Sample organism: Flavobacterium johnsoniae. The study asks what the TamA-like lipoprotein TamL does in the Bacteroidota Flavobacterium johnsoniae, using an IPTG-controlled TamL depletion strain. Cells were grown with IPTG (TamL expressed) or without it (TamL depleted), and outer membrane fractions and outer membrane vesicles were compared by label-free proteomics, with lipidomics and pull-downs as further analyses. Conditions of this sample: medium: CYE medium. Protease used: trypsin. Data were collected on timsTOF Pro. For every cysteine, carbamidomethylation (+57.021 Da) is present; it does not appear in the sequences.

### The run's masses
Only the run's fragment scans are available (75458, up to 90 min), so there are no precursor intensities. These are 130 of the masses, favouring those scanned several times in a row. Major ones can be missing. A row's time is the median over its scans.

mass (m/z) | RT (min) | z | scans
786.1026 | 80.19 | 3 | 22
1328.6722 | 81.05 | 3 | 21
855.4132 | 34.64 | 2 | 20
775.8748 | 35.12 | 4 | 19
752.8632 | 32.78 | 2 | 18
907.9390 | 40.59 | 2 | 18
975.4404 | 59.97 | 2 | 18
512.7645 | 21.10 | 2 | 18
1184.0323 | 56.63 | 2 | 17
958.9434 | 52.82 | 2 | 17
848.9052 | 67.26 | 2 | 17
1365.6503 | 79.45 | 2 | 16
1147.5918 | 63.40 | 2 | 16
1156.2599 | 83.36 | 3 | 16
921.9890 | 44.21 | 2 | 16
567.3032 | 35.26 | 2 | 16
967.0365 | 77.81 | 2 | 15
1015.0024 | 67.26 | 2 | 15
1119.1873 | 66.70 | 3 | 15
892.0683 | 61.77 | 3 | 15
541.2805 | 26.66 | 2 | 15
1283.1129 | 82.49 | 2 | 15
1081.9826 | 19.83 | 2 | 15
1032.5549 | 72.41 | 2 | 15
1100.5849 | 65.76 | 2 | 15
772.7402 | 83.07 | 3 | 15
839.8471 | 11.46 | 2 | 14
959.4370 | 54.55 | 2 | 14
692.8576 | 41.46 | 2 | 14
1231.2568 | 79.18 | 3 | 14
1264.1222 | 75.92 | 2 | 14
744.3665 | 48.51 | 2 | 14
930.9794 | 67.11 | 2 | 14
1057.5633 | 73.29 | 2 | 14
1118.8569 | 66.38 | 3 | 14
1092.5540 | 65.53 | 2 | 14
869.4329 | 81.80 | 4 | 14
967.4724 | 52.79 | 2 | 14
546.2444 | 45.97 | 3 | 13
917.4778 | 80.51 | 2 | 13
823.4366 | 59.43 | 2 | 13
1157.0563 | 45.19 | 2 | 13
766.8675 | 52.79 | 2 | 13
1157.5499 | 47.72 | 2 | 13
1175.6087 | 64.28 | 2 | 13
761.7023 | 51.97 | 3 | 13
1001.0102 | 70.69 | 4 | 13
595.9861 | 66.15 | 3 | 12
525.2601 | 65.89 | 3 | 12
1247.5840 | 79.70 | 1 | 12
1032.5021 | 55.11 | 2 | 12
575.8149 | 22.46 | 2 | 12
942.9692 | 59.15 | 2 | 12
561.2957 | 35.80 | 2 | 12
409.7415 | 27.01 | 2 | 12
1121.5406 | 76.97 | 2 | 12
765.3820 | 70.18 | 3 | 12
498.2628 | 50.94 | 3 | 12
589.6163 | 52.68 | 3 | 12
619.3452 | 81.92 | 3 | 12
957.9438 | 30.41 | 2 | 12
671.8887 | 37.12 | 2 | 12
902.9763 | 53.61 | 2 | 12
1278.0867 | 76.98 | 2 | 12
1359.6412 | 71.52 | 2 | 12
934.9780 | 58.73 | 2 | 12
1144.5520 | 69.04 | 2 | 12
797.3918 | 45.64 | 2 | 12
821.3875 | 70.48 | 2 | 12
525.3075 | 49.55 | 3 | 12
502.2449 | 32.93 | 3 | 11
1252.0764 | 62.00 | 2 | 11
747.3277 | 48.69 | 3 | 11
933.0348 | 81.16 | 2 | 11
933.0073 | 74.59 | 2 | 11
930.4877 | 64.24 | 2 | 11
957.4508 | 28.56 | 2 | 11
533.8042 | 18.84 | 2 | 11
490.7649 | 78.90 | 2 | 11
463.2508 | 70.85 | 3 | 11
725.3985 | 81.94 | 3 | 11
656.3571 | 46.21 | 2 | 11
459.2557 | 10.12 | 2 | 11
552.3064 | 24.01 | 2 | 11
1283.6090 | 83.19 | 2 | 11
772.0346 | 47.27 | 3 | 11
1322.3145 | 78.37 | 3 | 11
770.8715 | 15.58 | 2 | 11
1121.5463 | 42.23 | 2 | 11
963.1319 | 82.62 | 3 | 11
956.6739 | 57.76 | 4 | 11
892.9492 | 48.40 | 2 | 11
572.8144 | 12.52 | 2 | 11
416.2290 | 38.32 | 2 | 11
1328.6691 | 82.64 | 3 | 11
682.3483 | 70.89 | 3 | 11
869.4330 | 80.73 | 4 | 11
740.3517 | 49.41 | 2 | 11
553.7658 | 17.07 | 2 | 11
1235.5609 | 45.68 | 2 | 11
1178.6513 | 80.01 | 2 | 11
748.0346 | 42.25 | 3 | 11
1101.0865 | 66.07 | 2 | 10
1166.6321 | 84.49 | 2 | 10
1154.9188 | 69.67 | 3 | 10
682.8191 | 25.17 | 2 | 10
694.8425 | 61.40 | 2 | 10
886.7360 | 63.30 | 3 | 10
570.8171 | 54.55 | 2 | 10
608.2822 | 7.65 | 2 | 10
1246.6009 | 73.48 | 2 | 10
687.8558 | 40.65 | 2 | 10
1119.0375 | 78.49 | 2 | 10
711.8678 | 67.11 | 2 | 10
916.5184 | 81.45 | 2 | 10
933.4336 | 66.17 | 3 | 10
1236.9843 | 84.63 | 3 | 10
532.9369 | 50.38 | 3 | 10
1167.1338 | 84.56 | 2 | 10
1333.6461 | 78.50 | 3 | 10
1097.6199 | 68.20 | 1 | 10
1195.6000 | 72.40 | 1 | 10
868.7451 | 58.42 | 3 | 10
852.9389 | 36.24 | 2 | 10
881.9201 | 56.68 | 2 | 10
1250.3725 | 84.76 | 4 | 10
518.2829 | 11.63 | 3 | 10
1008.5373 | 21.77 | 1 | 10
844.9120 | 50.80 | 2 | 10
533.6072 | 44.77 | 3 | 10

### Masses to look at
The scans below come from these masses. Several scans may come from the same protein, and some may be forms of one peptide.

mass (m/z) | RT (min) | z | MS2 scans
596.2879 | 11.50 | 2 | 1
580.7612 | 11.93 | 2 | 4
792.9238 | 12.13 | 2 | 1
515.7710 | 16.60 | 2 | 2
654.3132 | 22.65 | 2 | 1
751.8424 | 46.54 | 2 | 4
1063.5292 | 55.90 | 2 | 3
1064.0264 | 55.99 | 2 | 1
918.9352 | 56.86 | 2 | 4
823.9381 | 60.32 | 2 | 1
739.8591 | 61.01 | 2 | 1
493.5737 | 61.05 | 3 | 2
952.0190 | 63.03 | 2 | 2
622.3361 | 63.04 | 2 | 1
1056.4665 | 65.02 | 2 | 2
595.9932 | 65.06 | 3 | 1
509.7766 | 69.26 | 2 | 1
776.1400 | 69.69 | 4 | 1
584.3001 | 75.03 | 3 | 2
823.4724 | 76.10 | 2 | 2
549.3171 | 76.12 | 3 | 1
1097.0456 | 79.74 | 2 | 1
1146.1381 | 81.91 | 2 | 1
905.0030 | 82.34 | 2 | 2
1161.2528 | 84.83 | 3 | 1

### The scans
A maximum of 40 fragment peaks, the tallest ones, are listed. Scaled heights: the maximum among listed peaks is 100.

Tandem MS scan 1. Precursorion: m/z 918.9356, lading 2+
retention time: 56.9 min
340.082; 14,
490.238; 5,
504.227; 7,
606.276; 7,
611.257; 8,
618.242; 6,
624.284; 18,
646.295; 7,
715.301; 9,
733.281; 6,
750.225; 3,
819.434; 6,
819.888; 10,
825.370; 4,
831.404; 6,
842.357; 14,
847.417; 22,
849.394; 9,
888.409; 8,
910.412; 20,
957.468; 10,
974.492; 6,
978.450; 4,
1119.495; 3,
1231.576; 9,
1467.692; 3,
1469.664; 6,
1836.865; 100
Labelled peaks:
606.28,y5
847.42,y7
978.45,y8
646.30,b7
1231.58,b12
910.41,precursor-NH3²⁺
1836.87,precursor
Proposed peptide: AGAGNFQNVMQLDNTEK (fairly confident, 90%)
From: PorV/PorQ family protein (SAMN05444388_103276, A0A1M5KZV2)

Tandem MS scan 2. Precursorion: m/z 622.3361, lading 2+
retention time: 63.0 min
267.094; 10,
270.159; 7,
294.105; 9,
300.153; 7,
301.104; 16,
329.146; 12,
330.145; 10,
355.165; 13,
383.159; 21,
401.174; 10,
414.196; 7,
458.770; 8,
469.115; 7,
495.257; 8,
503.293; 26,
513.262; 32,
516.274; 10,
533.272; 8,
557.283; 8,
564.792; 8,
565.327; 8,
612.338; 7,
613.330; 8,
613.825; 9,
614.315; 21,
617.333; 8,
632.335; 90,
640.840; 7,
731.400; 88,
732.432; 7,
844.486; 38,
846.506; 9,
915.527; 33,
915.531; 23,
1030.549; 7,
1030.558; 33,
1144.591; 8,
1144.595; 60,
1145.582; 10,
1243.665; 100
Labelled peaks:
503.29,y4
632.34,y5
731.40,y6
844.49,y7
915.53,y8
1030.55,y9
1144.60,y10
329.15,b3
513.26,b5
612.34,b6
614.32,y5-H2O
383.16,b4-NH3
495.26,b5-H2O
613.33,precursor-H2O²⁺
613.83,precursor-NH3²⁺
1243.67,precursor
300.15,int(DAL)
414.20,int(NDAL)
Proposed peptide: VNDALVEEAKR (confident, 99%)
From: RemB (remB, A5FJC9)

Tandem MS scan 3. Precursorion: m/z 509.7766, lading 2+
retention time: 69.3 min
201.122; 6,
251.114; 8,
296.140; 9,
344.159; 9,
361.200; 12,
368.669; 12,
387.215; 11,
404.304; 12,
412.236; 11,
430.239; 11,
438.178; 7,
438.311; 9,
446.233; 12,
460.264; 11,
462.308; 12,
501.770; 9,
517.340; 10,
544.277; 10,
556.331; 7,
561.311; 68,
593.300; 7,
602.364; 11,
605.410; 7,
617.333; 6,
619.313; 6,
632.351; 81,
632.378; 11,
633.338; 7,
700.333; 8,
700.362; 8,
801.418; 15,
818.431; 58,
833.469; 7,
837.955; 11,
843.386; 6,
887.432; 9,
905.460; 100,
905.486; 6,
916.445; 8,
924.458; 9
Labelled peaks:
361.20,y2
460.26,y3
561.31,y4
632.35,y5
818.43,y6
905.46,y7
201.12,b2
Proposed peptide: ISWATVWR (confident, 99%)
From: PgPepO oligopeptidase peptidase family M13 (Fjoh_0959, A5FLC8)

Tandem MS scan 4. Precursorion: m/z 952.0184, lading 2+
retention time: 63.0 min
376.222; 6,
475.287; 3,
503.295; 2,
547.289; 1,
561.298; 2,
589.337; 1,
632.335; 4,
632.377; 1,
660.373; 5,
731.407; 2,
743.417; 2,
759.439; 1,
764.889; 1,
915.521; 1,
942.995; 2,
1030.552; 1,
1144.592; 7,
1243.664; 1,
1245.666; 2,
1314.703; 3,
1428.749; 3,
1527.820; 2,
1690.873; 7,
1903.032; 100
Relative to scan 2, the neutral mass is about 659.36 Da heavier. Shared peaks include scan 2's y4, y5, y6, y8, y9 and y10.
Labelled peaks:
503.30,y4
632.34,y5
731.41,y6
915.52,y8
1030.55,y9
1144.59,y10
1243.66,y11
1314.70,y12
1428.75,y13
1527.82,y14
1690.87,y15
376.22,b3
475.29,b4
589.34,b5
660.37,b6
759.44,b7
632.38,a6
943.00,precursor-H2O²⁺
1903.03,precursor
Proposed peptide: VIYVNAVNDALVEEAKR (confident, 99%)
From: RemB (remB, A5FJC9)

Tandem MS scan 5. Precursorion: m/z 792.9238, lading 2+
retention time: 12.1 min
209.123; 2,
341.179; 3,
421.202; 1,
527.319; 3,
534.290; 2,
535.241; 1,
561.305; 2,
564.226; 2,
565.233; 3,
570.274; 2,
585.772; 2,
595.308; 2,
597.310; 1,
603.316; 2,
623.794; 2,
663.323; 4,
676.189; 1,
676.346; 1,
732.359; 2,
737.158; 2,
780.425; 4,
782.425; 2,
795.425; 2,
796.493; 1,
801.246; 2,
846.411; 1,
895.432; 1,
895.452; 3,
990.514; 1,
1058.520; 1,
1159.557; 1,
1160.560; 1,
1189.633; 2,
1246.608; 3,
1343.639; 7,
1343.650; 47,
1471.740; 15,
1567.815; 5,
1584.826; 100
Labelled peaks:
595.31,y5
780.43,y7
895.45,y8
1058.52,y9
1159.56,y10
1246.61,y11
623.79,y11²⁺
1343.65,y12
1471.74,y13
527.32,b5
990.51,b9
676.35,b12²⁺
663.32,y12-H2O²⁺
1584.83,precursor
564.23,int(PSTYN(+0.98))
1160.56,y10 iso1
Proposed peptide: IKPSTYN(+0.98)GKPTYSK (fairly confident, 90%)
From: RemB (remB, A5FJC9)

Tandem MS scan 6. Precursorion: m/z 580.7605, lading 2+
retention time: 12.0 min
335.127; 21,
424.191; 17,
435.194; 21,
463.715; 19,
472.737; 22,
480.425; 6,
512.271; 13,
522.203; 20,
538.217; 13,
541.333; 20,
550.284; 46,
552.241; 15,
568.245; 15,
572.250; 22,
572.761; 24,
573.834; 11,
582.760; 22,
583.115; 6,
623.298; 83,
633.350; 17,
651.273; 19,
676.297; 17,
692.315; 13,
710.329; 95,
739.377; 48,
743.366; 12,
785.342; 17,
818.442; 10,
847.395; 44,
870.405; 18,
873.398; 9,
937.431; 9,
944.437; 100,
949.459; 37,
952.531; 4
Labelled peaks:
623.30,y5
710.33,y6
847.40,y7
424.19,y7²⁺
944.44,y8
538.22,b5
692.32,y6-H2O
463.72,y8-H2O²⁺
572.25,precursor-NH3²⁺
Proposed peptide: TDPHSPGMYR (fairly confident, 90%)
From: PgPepO oligopeptidase peptidase family M13 (Fjoh_0959, A5FLC8)

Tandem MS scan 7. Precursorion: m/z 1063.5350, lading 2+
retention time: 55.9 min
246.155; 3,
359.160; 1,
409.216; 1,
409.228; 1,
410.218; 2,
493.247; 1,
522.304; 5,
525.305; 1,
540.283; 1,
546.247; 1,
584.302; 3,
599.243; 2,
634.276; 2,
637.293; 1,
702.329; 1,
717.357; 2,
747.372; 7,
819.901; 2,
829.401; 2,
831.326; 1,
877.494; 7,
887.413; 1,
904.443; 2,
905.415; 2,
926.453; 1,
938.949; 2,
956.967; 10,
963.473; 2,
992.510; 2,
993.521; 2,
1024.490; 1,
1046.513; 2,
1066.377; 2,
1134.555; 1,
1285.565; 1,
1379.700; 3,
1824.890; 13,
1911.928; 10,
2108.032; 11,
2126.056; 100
Labelled peaks:
246.16,y2
409.22,y3
522.30,y4
877.49,y7
992.51,y8
1379.70,y12
1824.89,y16
1911.93,y17
584.30,b6
747.37,b7
1134.56,b11
1046.51,y9-NH3
819.90,y14-H2O²⁺
904.44,y16-NH3²⁺
2126.06,precursor
993.52,y8 iso1
Proposed peptide: ITSPANYTNTADNQIIYAR (confident, 99%)
From: T9SS type B sorting domain-containing protein (Fjoh_4934, A5FA40)

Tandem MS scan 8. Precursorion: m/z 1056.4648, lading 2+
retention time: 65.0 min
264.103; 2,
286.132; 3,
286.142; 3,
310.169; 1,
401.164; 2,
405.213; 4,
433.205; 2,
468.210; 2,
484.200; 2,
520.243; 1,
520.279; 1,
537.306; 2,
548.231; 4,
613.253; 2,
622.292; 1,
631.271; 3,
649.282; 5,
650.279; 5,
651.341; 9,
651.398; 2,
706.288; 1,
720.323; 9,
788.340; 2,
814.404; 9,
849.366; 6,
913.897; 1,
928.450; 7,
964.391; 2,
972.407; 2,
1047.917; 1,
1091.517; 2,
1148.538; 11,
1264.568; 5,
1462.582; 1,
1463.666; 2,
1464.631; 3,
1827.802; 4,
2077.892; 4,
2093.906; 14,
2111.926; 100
Labelled peaks:
537.31,y4
651.34,y6
814.40,y7
928.45,y8
1091.52,y9
1148.54,y10
1463.67,y13
913.90,y16²⁺
286.14,b3
433.21,b4
548.23,b5
649.28,b6
720.32,b7
849.37,b8
964.39,b9
520.28,y4-NH3
631.27,b6-H2O
405.21,a4
520.24,a5
2111.93,precursor
Proposed peptide: GLDFDTAEDGYNYGGNIYK (confident, 99%)
From: RemB (remB, A5FJC9)

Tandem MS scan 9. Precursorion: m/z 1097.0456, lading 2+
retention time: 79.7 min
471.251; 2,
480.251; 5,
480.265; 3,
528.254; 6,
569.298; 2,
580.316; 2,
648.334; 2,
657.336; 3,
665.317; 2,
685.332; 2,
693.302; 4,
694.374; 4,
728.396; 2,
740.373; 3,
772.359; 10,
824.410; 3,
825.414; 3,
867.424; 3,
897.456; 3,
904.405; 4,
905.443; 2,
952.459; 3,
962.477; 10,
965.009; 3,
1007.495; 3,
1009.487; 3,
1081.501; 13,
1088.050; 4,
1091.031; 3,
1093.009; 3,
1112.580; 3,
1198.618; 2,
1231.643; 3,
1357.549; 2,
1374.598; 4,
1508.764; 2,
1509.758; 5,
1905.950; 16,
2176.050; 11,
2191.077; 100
Labelled peaks:
480.25,y4
824.41,y7
952.46,y8
1081.50,y9
1508.76,y13
685.33,b7
772.36,b8
1112.58,b11
867.42,b9-H2O
657.34,a7
1088.05,precursor-H2O²⁺
Proposed peptide: GDVIGGWSLNLEQMNVGFTR (fairly confident, 90%)
From: Predicted acyltransferase 3 (Fjoh_3387, A5FEG8)

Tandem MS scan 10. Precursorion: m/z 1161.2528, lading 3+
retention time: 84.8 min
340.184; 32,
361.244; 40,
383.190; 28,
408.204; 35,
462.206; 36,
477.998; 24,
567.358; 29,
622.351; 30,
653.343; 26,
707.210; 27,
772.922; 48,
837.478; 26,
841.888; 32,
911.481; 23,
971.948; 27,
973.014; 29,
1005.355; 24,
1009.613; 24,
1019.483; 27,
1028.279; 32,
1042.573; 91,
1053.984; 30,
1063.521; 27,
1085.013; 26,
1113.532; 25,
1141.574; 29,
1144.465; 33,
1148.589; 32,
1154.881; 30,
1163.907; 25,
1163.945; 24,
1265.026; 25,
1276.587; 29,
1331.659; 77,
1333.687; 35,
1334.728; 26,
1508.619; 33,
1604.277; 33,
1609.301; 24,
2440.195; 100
Labelled peaks:
361.24,y3
622.35,y5
2440.20,y22
1333.69,y24²⁺
1042.57,b9
1053.98,y19-NH3²⁺
911.48,b8-H2O
340.18,int(PEI)
Proposed peptide: IEYAPEILLTNTALLQCDDNSDGISIFNLTK (tentative, 60%) or another sequence or form (tentative, 40%)
From: T9SS type B sorting domain-containing protein (Fjoh_4934, A5FA40), if the peptide is right

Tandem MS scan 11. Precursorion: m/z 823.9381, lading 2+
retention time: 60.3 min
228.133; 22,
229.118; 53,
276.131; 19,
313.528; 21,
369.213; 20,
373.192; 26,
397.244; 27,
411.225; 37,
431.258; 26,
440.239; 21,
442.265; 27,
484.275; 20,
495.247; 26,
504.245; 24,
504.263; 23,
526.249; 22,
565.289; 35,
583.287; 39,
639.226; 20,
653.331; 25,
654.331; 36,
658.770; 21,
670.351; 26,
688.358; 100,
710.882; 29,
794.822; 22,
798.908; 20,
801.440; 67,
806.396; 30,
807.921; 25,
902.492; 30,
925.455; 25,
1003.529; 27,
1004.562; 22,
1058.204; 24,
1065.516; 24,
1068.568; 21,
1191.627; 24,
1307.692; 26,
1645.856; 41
Labelled peaks:
431.26,y4
688.36,y6
801.44,y7
902.49,y8
1003.53,y9
1191.63,y11
653.33,y12²⁺
229.12,b2
670.35,y6-H2O
526.25,b5-NH3
Proposed peptide: DLLNSTTTLQEVNAK (confident, 99%)
From: Asparagine--tRNA ligase (asnC, A5FME6)

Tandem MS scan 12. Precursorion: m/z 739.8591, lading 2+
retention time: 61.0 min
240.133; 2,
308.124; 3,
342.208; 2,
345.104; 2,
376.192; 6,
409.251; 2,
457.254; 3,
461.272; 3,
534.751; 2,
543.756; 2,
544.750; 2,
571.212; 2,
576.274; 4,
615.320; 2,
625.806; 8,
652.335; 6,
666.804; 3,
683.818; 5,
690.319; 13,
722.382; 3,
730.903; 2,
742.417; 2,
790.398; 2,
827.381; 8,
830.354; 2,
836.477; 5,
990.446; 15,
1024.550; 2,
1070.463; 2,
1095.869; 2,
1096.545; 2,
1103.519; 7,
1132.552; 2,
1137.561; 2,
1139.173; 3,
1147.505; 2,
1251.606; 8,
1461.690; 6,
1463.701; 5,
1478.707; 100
Labelled peaks:
576.27,y4
690.32,y5
827.38,y6
990.45,y7
1103.52,y8
625.81,y9²⁺
376.19,b3
652.34,b5
666.80,b10²⁺
543.76,y8-NH3²⁺
1478.71,precursor
Proposed peptide: LDFLYHNWNEK (confident, 99%)
From: Ribosomal RNA small subunit methyltransferase G (rsmG, A5FJ42)

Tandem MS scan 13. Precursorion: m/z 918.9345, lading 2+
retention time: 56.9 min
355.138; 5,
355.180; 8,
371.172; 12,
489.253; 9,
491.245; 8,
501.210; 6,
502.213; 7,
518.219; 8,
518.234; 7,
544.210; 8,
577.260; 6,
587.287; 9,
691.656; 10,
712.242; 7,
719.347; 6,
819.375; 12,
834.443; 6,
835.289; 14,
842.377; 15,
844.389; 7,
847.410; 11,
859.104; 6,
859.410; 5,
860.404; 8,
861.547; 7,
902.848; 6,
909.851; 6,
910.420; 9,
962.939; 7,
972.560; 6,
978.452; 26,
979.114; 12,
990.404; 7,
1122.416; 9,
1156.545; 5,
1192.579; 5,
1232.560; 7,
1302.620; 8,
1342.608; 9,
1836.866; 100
Labelled peaks:
491.25,y4
719.35,y6
847.41,y7
978.45,y8
819.38,y14²⁺
371.17,b5
518.23,b6
859.41,b9
587.29,y10-H2O²⁺
1302.62,y11-NH3
501.21,b6-NH3
842.38,b9-NH3
910.42,precursor-NH3²⁺
Proposed peptide: AGAGNFQNVMQLDNTEK (fairly confident, 90%)
From: PorV/PorQ family protein (SAMN05444388_103276, A0A1M5KZV2)

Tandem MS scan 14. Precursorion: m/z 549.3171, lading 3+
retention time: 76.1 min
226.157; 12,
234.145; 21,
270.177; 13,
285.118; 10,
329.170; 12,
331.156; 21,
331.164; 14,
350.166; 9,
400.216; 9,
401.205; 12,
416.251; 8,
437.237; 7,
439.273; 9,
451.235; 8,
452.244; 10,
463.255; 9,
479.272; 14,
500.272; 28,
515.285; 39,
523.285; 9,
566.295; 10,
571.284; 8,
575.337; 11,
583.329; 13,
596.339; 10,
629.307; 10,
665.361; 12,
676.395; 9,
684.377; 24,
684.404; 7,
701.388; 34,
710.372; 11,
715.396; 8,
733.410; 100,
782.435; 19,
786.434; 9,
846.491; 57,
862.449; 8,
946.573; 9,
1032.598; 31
Labelled peaks:
234.15,y2
575.34,y5
676.40,y6
733.41,y7
846.49,y8
1032.60,y10
515.29,b6
701.39,b8
715.40,y7-H2O
596.34,b7-H2O
782.44,b9-H2O
331.16,int(TTGA)
Proposed peptide: ITTGAAVSVIGTLVESK (confident, 99%)
From: Asparagine--tRNA ligase (asnC, A5FME6)

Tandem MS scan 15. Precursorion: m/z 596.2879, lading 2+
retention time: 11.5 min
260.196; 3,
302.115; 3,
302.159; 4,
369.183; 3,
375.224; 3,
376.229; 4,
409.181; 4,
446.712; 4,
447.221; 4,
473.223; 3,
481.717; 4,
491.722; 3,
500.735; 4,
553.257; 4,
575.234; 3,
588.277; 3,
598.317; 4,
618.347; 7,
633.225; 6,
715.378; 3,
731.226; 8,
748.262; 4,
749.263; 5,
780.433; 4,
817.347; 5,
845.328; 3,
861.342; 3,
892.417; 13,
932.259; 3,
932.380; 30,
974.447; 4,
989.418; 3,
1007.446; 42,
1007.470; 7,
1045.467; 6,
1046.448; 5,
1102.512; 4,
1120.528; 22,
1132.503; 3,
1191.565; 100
Labelled peaks:
260.20,y2
375.22,y3
618.35,y5
892.42,y7
446.71,y7²⁺
1007.45,y8
1120.53,y9
817.35,b7
409.18,b7²⁺
932.38,b8
1045.47,b9
473.22,y4-NH3
989.42,y8-H2O
1102.51,y9-H2O
1191.57,precursor
Proposed peptide: ALDNCKDDLK (confident, 99%)
From: Asparagine--tRNA ligase (asnC, A5FME6)

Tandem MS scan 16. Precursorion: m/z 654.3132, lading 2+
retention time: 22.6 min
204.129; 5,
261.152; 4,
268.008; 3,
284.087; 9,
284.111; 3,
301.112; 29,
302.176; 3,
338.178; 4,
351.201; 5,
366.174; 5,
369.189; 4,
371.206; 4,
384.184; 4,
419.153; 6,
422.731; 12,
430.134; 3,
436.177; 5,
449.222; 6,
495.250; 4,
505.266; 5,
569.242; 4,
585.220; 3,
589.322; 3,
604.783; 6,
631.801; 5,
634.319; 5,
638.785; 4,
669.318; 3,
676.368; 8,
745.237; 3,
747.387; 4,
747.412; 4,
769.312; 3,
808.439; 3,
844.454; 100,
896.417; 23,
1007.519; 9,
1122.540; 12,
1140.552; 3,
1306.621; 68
Labelled peaks:
589.32,y6
676.37,y7
747.41,y8
844.45,y9
422.73,y9²⁺
1007.52,y10
1122.54,y11
301.11,b3
371.21,y4-H2O
495.25,y10-H2O²⁺
284.09,b3-NH3
Proposed peptide: ANDYPASLSGGQK (confident, 99%)
From: ABC transporter, ATPase subunit (Fjoh_3986, A5FCR6)

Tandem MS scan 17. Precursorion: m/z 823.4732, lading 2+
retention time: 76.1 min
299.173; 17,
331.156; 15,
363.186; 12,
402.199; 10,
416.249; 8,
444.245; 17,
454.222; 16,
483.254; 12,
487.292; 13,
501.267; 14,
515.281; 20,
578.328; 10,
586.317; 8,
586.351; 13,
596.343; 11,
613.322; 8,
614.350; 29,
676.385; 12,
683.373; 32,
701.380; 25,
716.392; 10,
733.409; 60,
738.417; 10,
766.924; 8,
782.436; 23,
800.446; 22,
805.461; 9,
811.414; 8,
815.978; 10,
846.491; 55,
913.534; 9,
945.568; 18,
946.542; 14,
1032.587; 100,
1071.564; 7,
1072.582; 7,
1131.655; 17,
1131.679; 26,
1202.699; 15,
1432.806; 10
Same neutral mass as scan 14, in a different charge state and at about the same time. Recurring here: that scan's b6, b8, y6, y7, y8 and y10.
Labelled peaks:
363.19,y3
676.39,y6
733.41,y7
846.49,y8
945.57,y9
1032.59,y10
1131.66,y11
1202.70,y12
766.92,y16²⁺
444.25,b5
515.28,b6
614.35,b7
701.38,b8
800.45,b9
913.53,b10
596.34,b7-H2O
683.37,b8-H2O
782.44,b9-H2O
416.25,a5
586.35,a7
299.17,int(GAAV)
Proposed peptide: ITTGAAVSVIGTLVESK (confident, 99%)
From: Asparagine--tRNA ligase (asnC, A5FME6)

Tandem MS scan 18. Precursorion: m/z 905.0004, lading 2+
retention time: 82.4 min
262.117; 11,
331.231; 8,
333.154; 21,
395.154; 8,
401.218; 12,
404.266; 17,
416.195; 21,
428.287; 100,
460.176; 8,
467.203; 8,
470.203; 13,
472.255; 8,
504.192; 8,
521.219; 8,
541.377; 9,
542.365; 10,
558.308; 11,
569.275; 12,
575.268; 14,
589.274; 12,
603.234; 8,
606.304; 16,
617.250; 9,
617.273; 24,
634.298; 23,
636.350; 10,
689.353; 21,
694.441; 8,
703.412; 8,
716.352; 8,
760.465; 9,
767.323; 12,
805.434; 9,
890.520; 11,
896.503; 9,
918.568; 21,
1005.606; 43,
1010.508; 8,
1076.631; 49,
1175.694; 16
Labelled peaks:
331.23,y3
428.29,y4
541.38,y5
918.57,y8
1005.61,y9
1076.63,y10
1175.69,y11
333.15,b3
521.22,b5
634.30,b6
504.19,b5-NH3
617.27,b6-NH3
716.35,b7-NH3
606.30,a6
896.50,precursor-NH3²⁺
262.12,int(FN)
401.22,int(MGLV)
416.20,int(NMGL)
Proposed peptide: AFNMGLVASTYLLPLAK (confident, 99%)
From: DoxX protein (SAMN05444388_106127, A0A1M7CE43)

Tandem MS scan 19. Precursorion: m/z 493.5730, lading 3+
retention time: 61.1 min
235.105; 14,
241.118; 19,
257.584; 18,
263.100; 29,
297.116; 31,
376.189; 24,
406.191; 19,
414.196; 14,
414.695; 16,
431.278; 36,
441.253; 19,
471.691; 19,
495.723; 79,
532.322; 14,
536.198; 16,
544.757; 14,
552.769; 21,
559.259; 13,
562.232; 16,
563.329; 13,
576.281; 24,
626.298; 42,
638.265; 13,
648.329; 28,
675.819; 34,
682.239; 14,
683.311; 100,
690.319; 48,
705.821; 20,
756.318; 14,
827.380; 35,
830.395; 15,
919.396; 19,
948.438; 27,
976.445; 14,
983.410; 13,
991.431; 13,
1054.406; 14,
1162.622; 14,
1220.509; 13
Same neutral mass as scan 12, in a different charge state and at about the same time. The peaks in common include scan 12's b3, y4, y5 and y6.
Labelled peaks:
576.28,y4
690.32,y5
827.38,y6
414.20,y6²⁺
495.72,y7²⁺
683.31,y10²⁺
376.19,b3
559.26,y4-NH3
Proposed peptide: LDFLYHNWNEK (confident, 99%)
From: Ribosomal RNA small subunit methyltransferase G (rsmG, A5FJ42)

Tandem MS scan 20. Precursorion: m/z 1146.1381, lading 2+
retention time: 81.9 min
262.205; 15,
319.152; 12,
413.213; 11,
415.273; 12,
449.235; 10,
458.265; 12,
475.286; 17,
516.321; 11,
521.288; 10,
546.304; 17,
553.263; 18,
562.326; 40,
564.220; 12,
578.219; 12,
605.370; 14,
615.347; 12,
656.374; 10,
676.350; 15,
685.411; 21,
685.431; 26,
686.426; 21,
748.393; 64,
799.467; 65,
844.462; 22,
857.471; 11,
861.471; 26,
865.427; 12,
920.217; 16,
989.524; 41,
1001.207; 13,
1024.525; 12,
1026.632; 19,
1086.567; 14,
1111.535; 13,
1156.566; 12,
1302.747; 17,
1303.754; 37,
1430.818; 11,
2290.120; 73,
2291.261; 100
Labelled peaks:
475.29,y4
685.43,y6
799.47,y7
1302.75,y12
1430.82,y13
449.24,b4
562.33,b5
748.39,b7
861.47,b8
989.52,b9
458.27,y4-NH3
615.35,b6-H2O
1086.57,b11-NH3
2291.26,precursor
Proposed peptide: TSIFIADIQGGYLINPITNLK (fairly confident, 90%)
From: RemB (remB, A5FJC9)

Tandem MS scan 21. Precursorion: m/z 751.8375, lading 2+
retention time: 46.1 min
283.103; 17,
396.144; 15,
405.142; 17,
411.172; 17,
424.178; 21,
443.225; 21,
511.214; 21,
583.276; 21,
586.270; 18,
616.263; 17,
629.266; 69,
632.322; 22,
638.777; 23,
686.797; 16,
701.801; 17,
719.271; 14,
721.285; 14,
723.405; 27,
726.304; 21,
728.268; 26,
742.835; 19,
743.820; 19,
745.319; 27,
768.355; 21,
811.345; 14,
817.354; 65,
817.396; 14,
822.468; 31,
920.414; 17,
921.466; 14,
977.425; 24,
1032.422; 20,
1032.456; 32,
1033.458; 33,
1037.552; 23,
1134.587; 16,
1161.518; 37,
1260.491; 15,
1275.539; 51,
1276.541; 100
Labelled peaks:
817.35,y6
1032.46,y9
1275.54,y11
629.27,y11-H2O²⁺
511.21,b5-NH3
742.84,precursor-H2O²⁺
1033.46,y9 iso1
Proposed peptide: NINEGGTYFDNMK (fairly confident, 90%)
From: PgPepO oligopeptidase peptidase family M13 (Fjoh_0959, A5FLC8)

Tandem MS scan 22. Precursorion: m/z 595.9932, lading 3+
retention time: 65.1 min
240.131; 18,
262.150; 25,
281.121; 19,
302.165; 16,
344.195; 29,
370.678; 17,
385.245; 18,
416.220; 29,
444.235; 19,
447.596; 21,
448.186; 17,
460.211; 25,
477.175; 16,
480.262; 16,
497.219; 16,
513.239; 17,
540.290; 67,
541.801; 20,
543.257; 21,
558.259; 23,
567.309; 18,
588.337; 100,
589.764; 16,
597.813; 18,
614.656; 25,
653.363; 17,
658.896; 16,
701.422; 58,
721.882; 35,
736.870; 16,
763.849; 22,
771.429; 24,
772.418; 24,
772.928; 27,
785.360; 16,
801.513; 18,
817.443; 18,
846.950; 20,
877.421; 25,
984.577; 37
Labelled peaks:
588.34,y5
701.42,y6
984.58,y9
721.88,y13²⁺
771.43,y14²⁺
344.20,b3
785.36,b7-NH3
Proposed peptide: MIVSAWNPSVLPDTKK (tentative, 45%) or MLVSAWNPSVLPDTKK (tentative, 45%)
The I/L forms fit the peaks equally well.
From: Thymidylate synthase (thyA, A5FJV8)

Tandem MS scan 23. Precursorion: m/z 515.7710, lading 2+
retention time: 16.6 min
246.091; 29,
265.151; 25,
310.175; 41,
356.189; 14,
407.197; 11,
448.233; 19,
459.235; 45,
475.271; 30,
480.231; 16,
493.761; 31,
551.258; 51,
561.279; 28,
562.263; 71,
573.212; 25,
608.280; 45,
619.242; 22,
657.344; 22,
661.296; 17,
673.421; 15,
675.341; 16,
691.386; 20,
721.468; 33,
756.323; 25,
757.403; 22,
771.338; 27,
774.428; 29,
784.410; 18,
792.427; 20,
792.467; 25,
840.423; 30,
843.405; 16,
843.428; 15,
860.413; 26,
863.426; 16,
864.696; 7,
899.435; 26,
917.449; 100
Labelled peaks: none made
Proposed peptide: none found

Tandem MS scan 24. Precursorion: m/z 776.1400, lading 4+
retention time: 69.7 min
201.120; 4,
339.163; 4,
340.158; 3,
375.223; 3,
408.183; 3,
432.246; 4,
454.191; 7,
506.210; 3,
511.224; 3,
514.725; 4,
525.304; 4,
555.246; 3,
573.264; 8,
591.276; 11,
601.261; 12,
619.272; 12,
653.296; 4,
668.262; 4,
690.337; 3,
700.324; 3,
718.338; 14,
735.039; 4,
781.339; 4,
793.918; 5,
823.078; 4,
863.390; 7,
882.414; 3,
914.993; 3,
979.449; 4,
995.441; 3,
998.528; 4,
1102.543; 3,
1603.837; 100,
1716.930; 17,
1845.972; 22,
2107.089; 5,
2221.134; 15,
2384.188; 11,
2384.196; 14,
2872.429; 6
Labelled peaks:
375.22,y3
432.25,y4
1603.84,y14
1716.93,y15
1845.97,y16
2107.09,y18
2221.13,y19
2384.19,y20
619.27,b5
718.34,b6
995.44,b8
793.92,y14-NH3²⁺
914.99,y16-NH3²⁺
1102.54,y19-NH3²⁺
339.16,b3-H2O
454.19,b4-H2O
601.26,b5-H2O
700.32,b6-H2O
863.39,b7-H2O
201.12,a2
591.28,a5
525.30,int(PADLK)
Proposed peptide: EVQDFVYNNFEIPADLKQNNYKGEVK (fairly confident, 85%) or another sequence or form (doubtful, 15%)
From: RemB (remB, A5FJC9)

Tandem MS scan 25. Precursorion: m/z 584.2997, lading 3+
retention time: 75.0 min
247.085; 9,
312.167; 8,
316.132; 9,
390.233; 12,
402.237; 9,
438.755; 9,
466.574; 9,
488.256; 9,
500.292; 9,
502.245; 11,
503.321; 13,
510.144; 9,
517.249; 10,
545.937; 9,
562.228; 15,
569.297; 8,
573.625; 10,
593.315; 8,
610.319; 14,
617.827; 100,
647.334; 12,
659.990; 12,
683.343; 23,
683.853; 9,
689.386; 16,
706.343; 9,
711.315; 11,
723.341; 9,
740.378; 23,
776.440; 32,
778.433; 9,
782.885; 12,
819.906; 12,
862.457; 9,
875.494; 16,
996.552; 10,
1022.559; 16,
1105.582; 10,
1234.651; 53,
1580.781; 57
Labelled peaks:
390.23,y3
503.32,y4
689.39,y5
776.44,y6
875.49,y7
1022.56,y8
569.30,y9²⁺
1234.65,y10
617.83,y10²⁺
683.34,y11²⁺
740.38,y12²⁺
1580.78,y13
517.25,b5
711.32,b7-H2O
Proposed peptide: AVTNMPDFVSWIKDK (confident, 99%)
From: Ribosomal RNA small subunit methyltransferase G (rsmG, A5FJ42)

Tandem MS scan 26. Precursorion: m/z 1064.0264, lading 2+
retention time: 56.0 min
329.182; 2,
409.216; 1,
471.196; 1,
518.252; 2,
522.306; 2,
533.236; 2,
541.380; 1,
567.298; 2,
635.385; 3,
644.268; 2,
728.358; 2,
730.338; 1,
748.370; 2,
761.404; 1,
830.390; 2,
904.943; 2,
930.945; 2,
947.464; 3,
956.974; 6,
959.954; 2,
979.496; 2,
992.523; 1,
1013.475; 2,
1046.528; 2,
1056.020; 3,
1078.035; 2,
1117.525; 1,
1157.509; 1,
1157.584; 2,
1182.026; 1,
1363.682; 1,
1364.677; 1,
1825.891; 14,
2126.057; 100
Relative to scan 7, this peptide measures about 0.98 Da heavier. Recurring here: scan 7's y3, y4 and y8. Moved by the same mass: that scan's b7 to 748.37, y16 to 1825.89.
Labelled peaks:
409.22,y3
522.31,y4
635.39,y5
992.52,y8
1825.89,y16
956.97,y17²⁺
748.37,b7
1046.53,y9-NH3
904.94,y16-NH3²⁺
730.34,b7-H2O
1117.53,b11-H2O
Proposed peptide: ITSPAN(+0.98)YTNTADNQIIYAR (tentative, 55%) or ITSPANYTN(+0.98)TADNQIIYAR (doubtful, 30%) or another sequence or form (doubtful, 15%)
Positional isomers that this scan does not fully resolve.
From: T9SS type B sorting domain-containing protein (Fjoh_4934, A5FA40)

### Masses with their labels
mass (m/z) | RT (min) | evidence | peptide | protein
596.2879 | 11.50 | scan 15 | ALDNCKDDLK | asnC
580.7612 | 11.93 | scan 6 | TDPHSPGMYR | PgPepO oligopeptidase peptidase family M13 (A5FLC8)
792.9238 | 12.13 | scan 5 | IKPSTYN(+0.98)GKPTYSK | remB
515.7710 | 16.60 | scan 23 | unlabelled | -
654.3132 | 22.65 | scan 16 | ANDYPASLSGGQK | ABC transporter, ATPase subunit (A5FCR6)
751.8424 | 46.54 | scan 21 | NINEGGTYFDNMK | PgPepO oligopeptidase peptidase family M13 (A5FLC8)
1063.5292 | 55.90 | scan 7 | ITSPANYTNTADNQIIYAR | T9SS type B sorting domain-containing protein (A5FA40)
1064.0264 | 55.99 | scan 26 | ITSPAN(+0.98)YTNTADNQIIYAR (site uncertain) | T9SS type B sorting domain-containing protein (A5FA40)
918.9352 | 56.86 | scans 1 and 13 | AGAGNFQNVMQLDNTEK | PorV/PorQ family protein (A0A1M5KZV2)
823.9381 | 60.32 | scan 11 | DLLNSTTTLQEVNAK | asnC
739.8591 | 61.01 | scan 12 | LDFLYHNWNEK | rsmG
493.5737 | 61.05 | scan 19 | LDFLYHNWNEK | rsmG
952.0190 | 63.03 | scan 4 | VIYVNAVNDALVEEAKR | remB
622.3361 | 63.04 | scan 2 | VNDALVEEAKR | remB
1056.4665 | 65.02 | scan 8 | GLDFDTAEDGYNYGGNIYK | remB
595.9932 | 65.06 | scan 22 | MIVSAWNPSVLPDTKK (I or L uncertain) | thyA
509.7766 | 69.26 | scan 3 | ISWATVWR | PgPepO oligopeptidase peptidase family M13 (A5FLC8)
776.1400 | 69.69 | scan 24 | EVQDFVYNNFEIPADLKQNNYKGEVK | remB
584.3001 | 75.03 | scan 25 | AVTNMPDFVSWIKDK | rsmG
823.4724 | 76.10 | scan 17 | ITTGAAVSVIGTLVESK | asnC
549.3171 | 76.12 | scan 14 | ITTGAAVSVIGTLVESK | asnC
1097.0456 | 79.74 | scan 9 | GDVIGGWSLNLEQMNVGFTR | Predicted acyltransferase 3 (A5FEG8)
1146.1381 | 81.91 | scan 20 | TSIFIADIQGGYLINPITNLK | remB
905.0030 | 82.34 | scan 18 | AFNMGLVASTYLLPLAK | DoxX protein (A0A1M7CE43)
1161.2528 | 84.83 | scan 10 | IEYAPEILLTNTALLQCDDNSDGISIFNLTK (uncertain) | T9SS type B sorting domain-containing protein (A5FA40), if the peptide is right

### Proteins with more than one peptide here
- Scans 2, 4, 5, 8, 20 and 24: 6 peptides of RemB (remB, A5FJC9). These scans cover residues 52-77, 90-106, 114-127, 602-620 and 640-660 of its 702 residues.
- Scans 3, 6 and 21: 3 peptides of PgPepO oligopeptidase peptidase family M13 (Fjoh_0959, A5FLC8). These scans cover residues 450-462, 634-641 and 655-664 of its 698 residues.
- Scans 11, 14, 15 and 17: 3 peptides of Asparagine--tRNA ligase (asnC, A5FME6). These scans cover residues 8-22, 62-78 and 270-279 of its 481 residues.
- Scans 12, 19 and 25: 2 peptides of Ribosomal RNA small subunit methyltransferase G (rsmG, A5FJ42). These scans cover residues 22-32 and 136-150 of its 209 residues.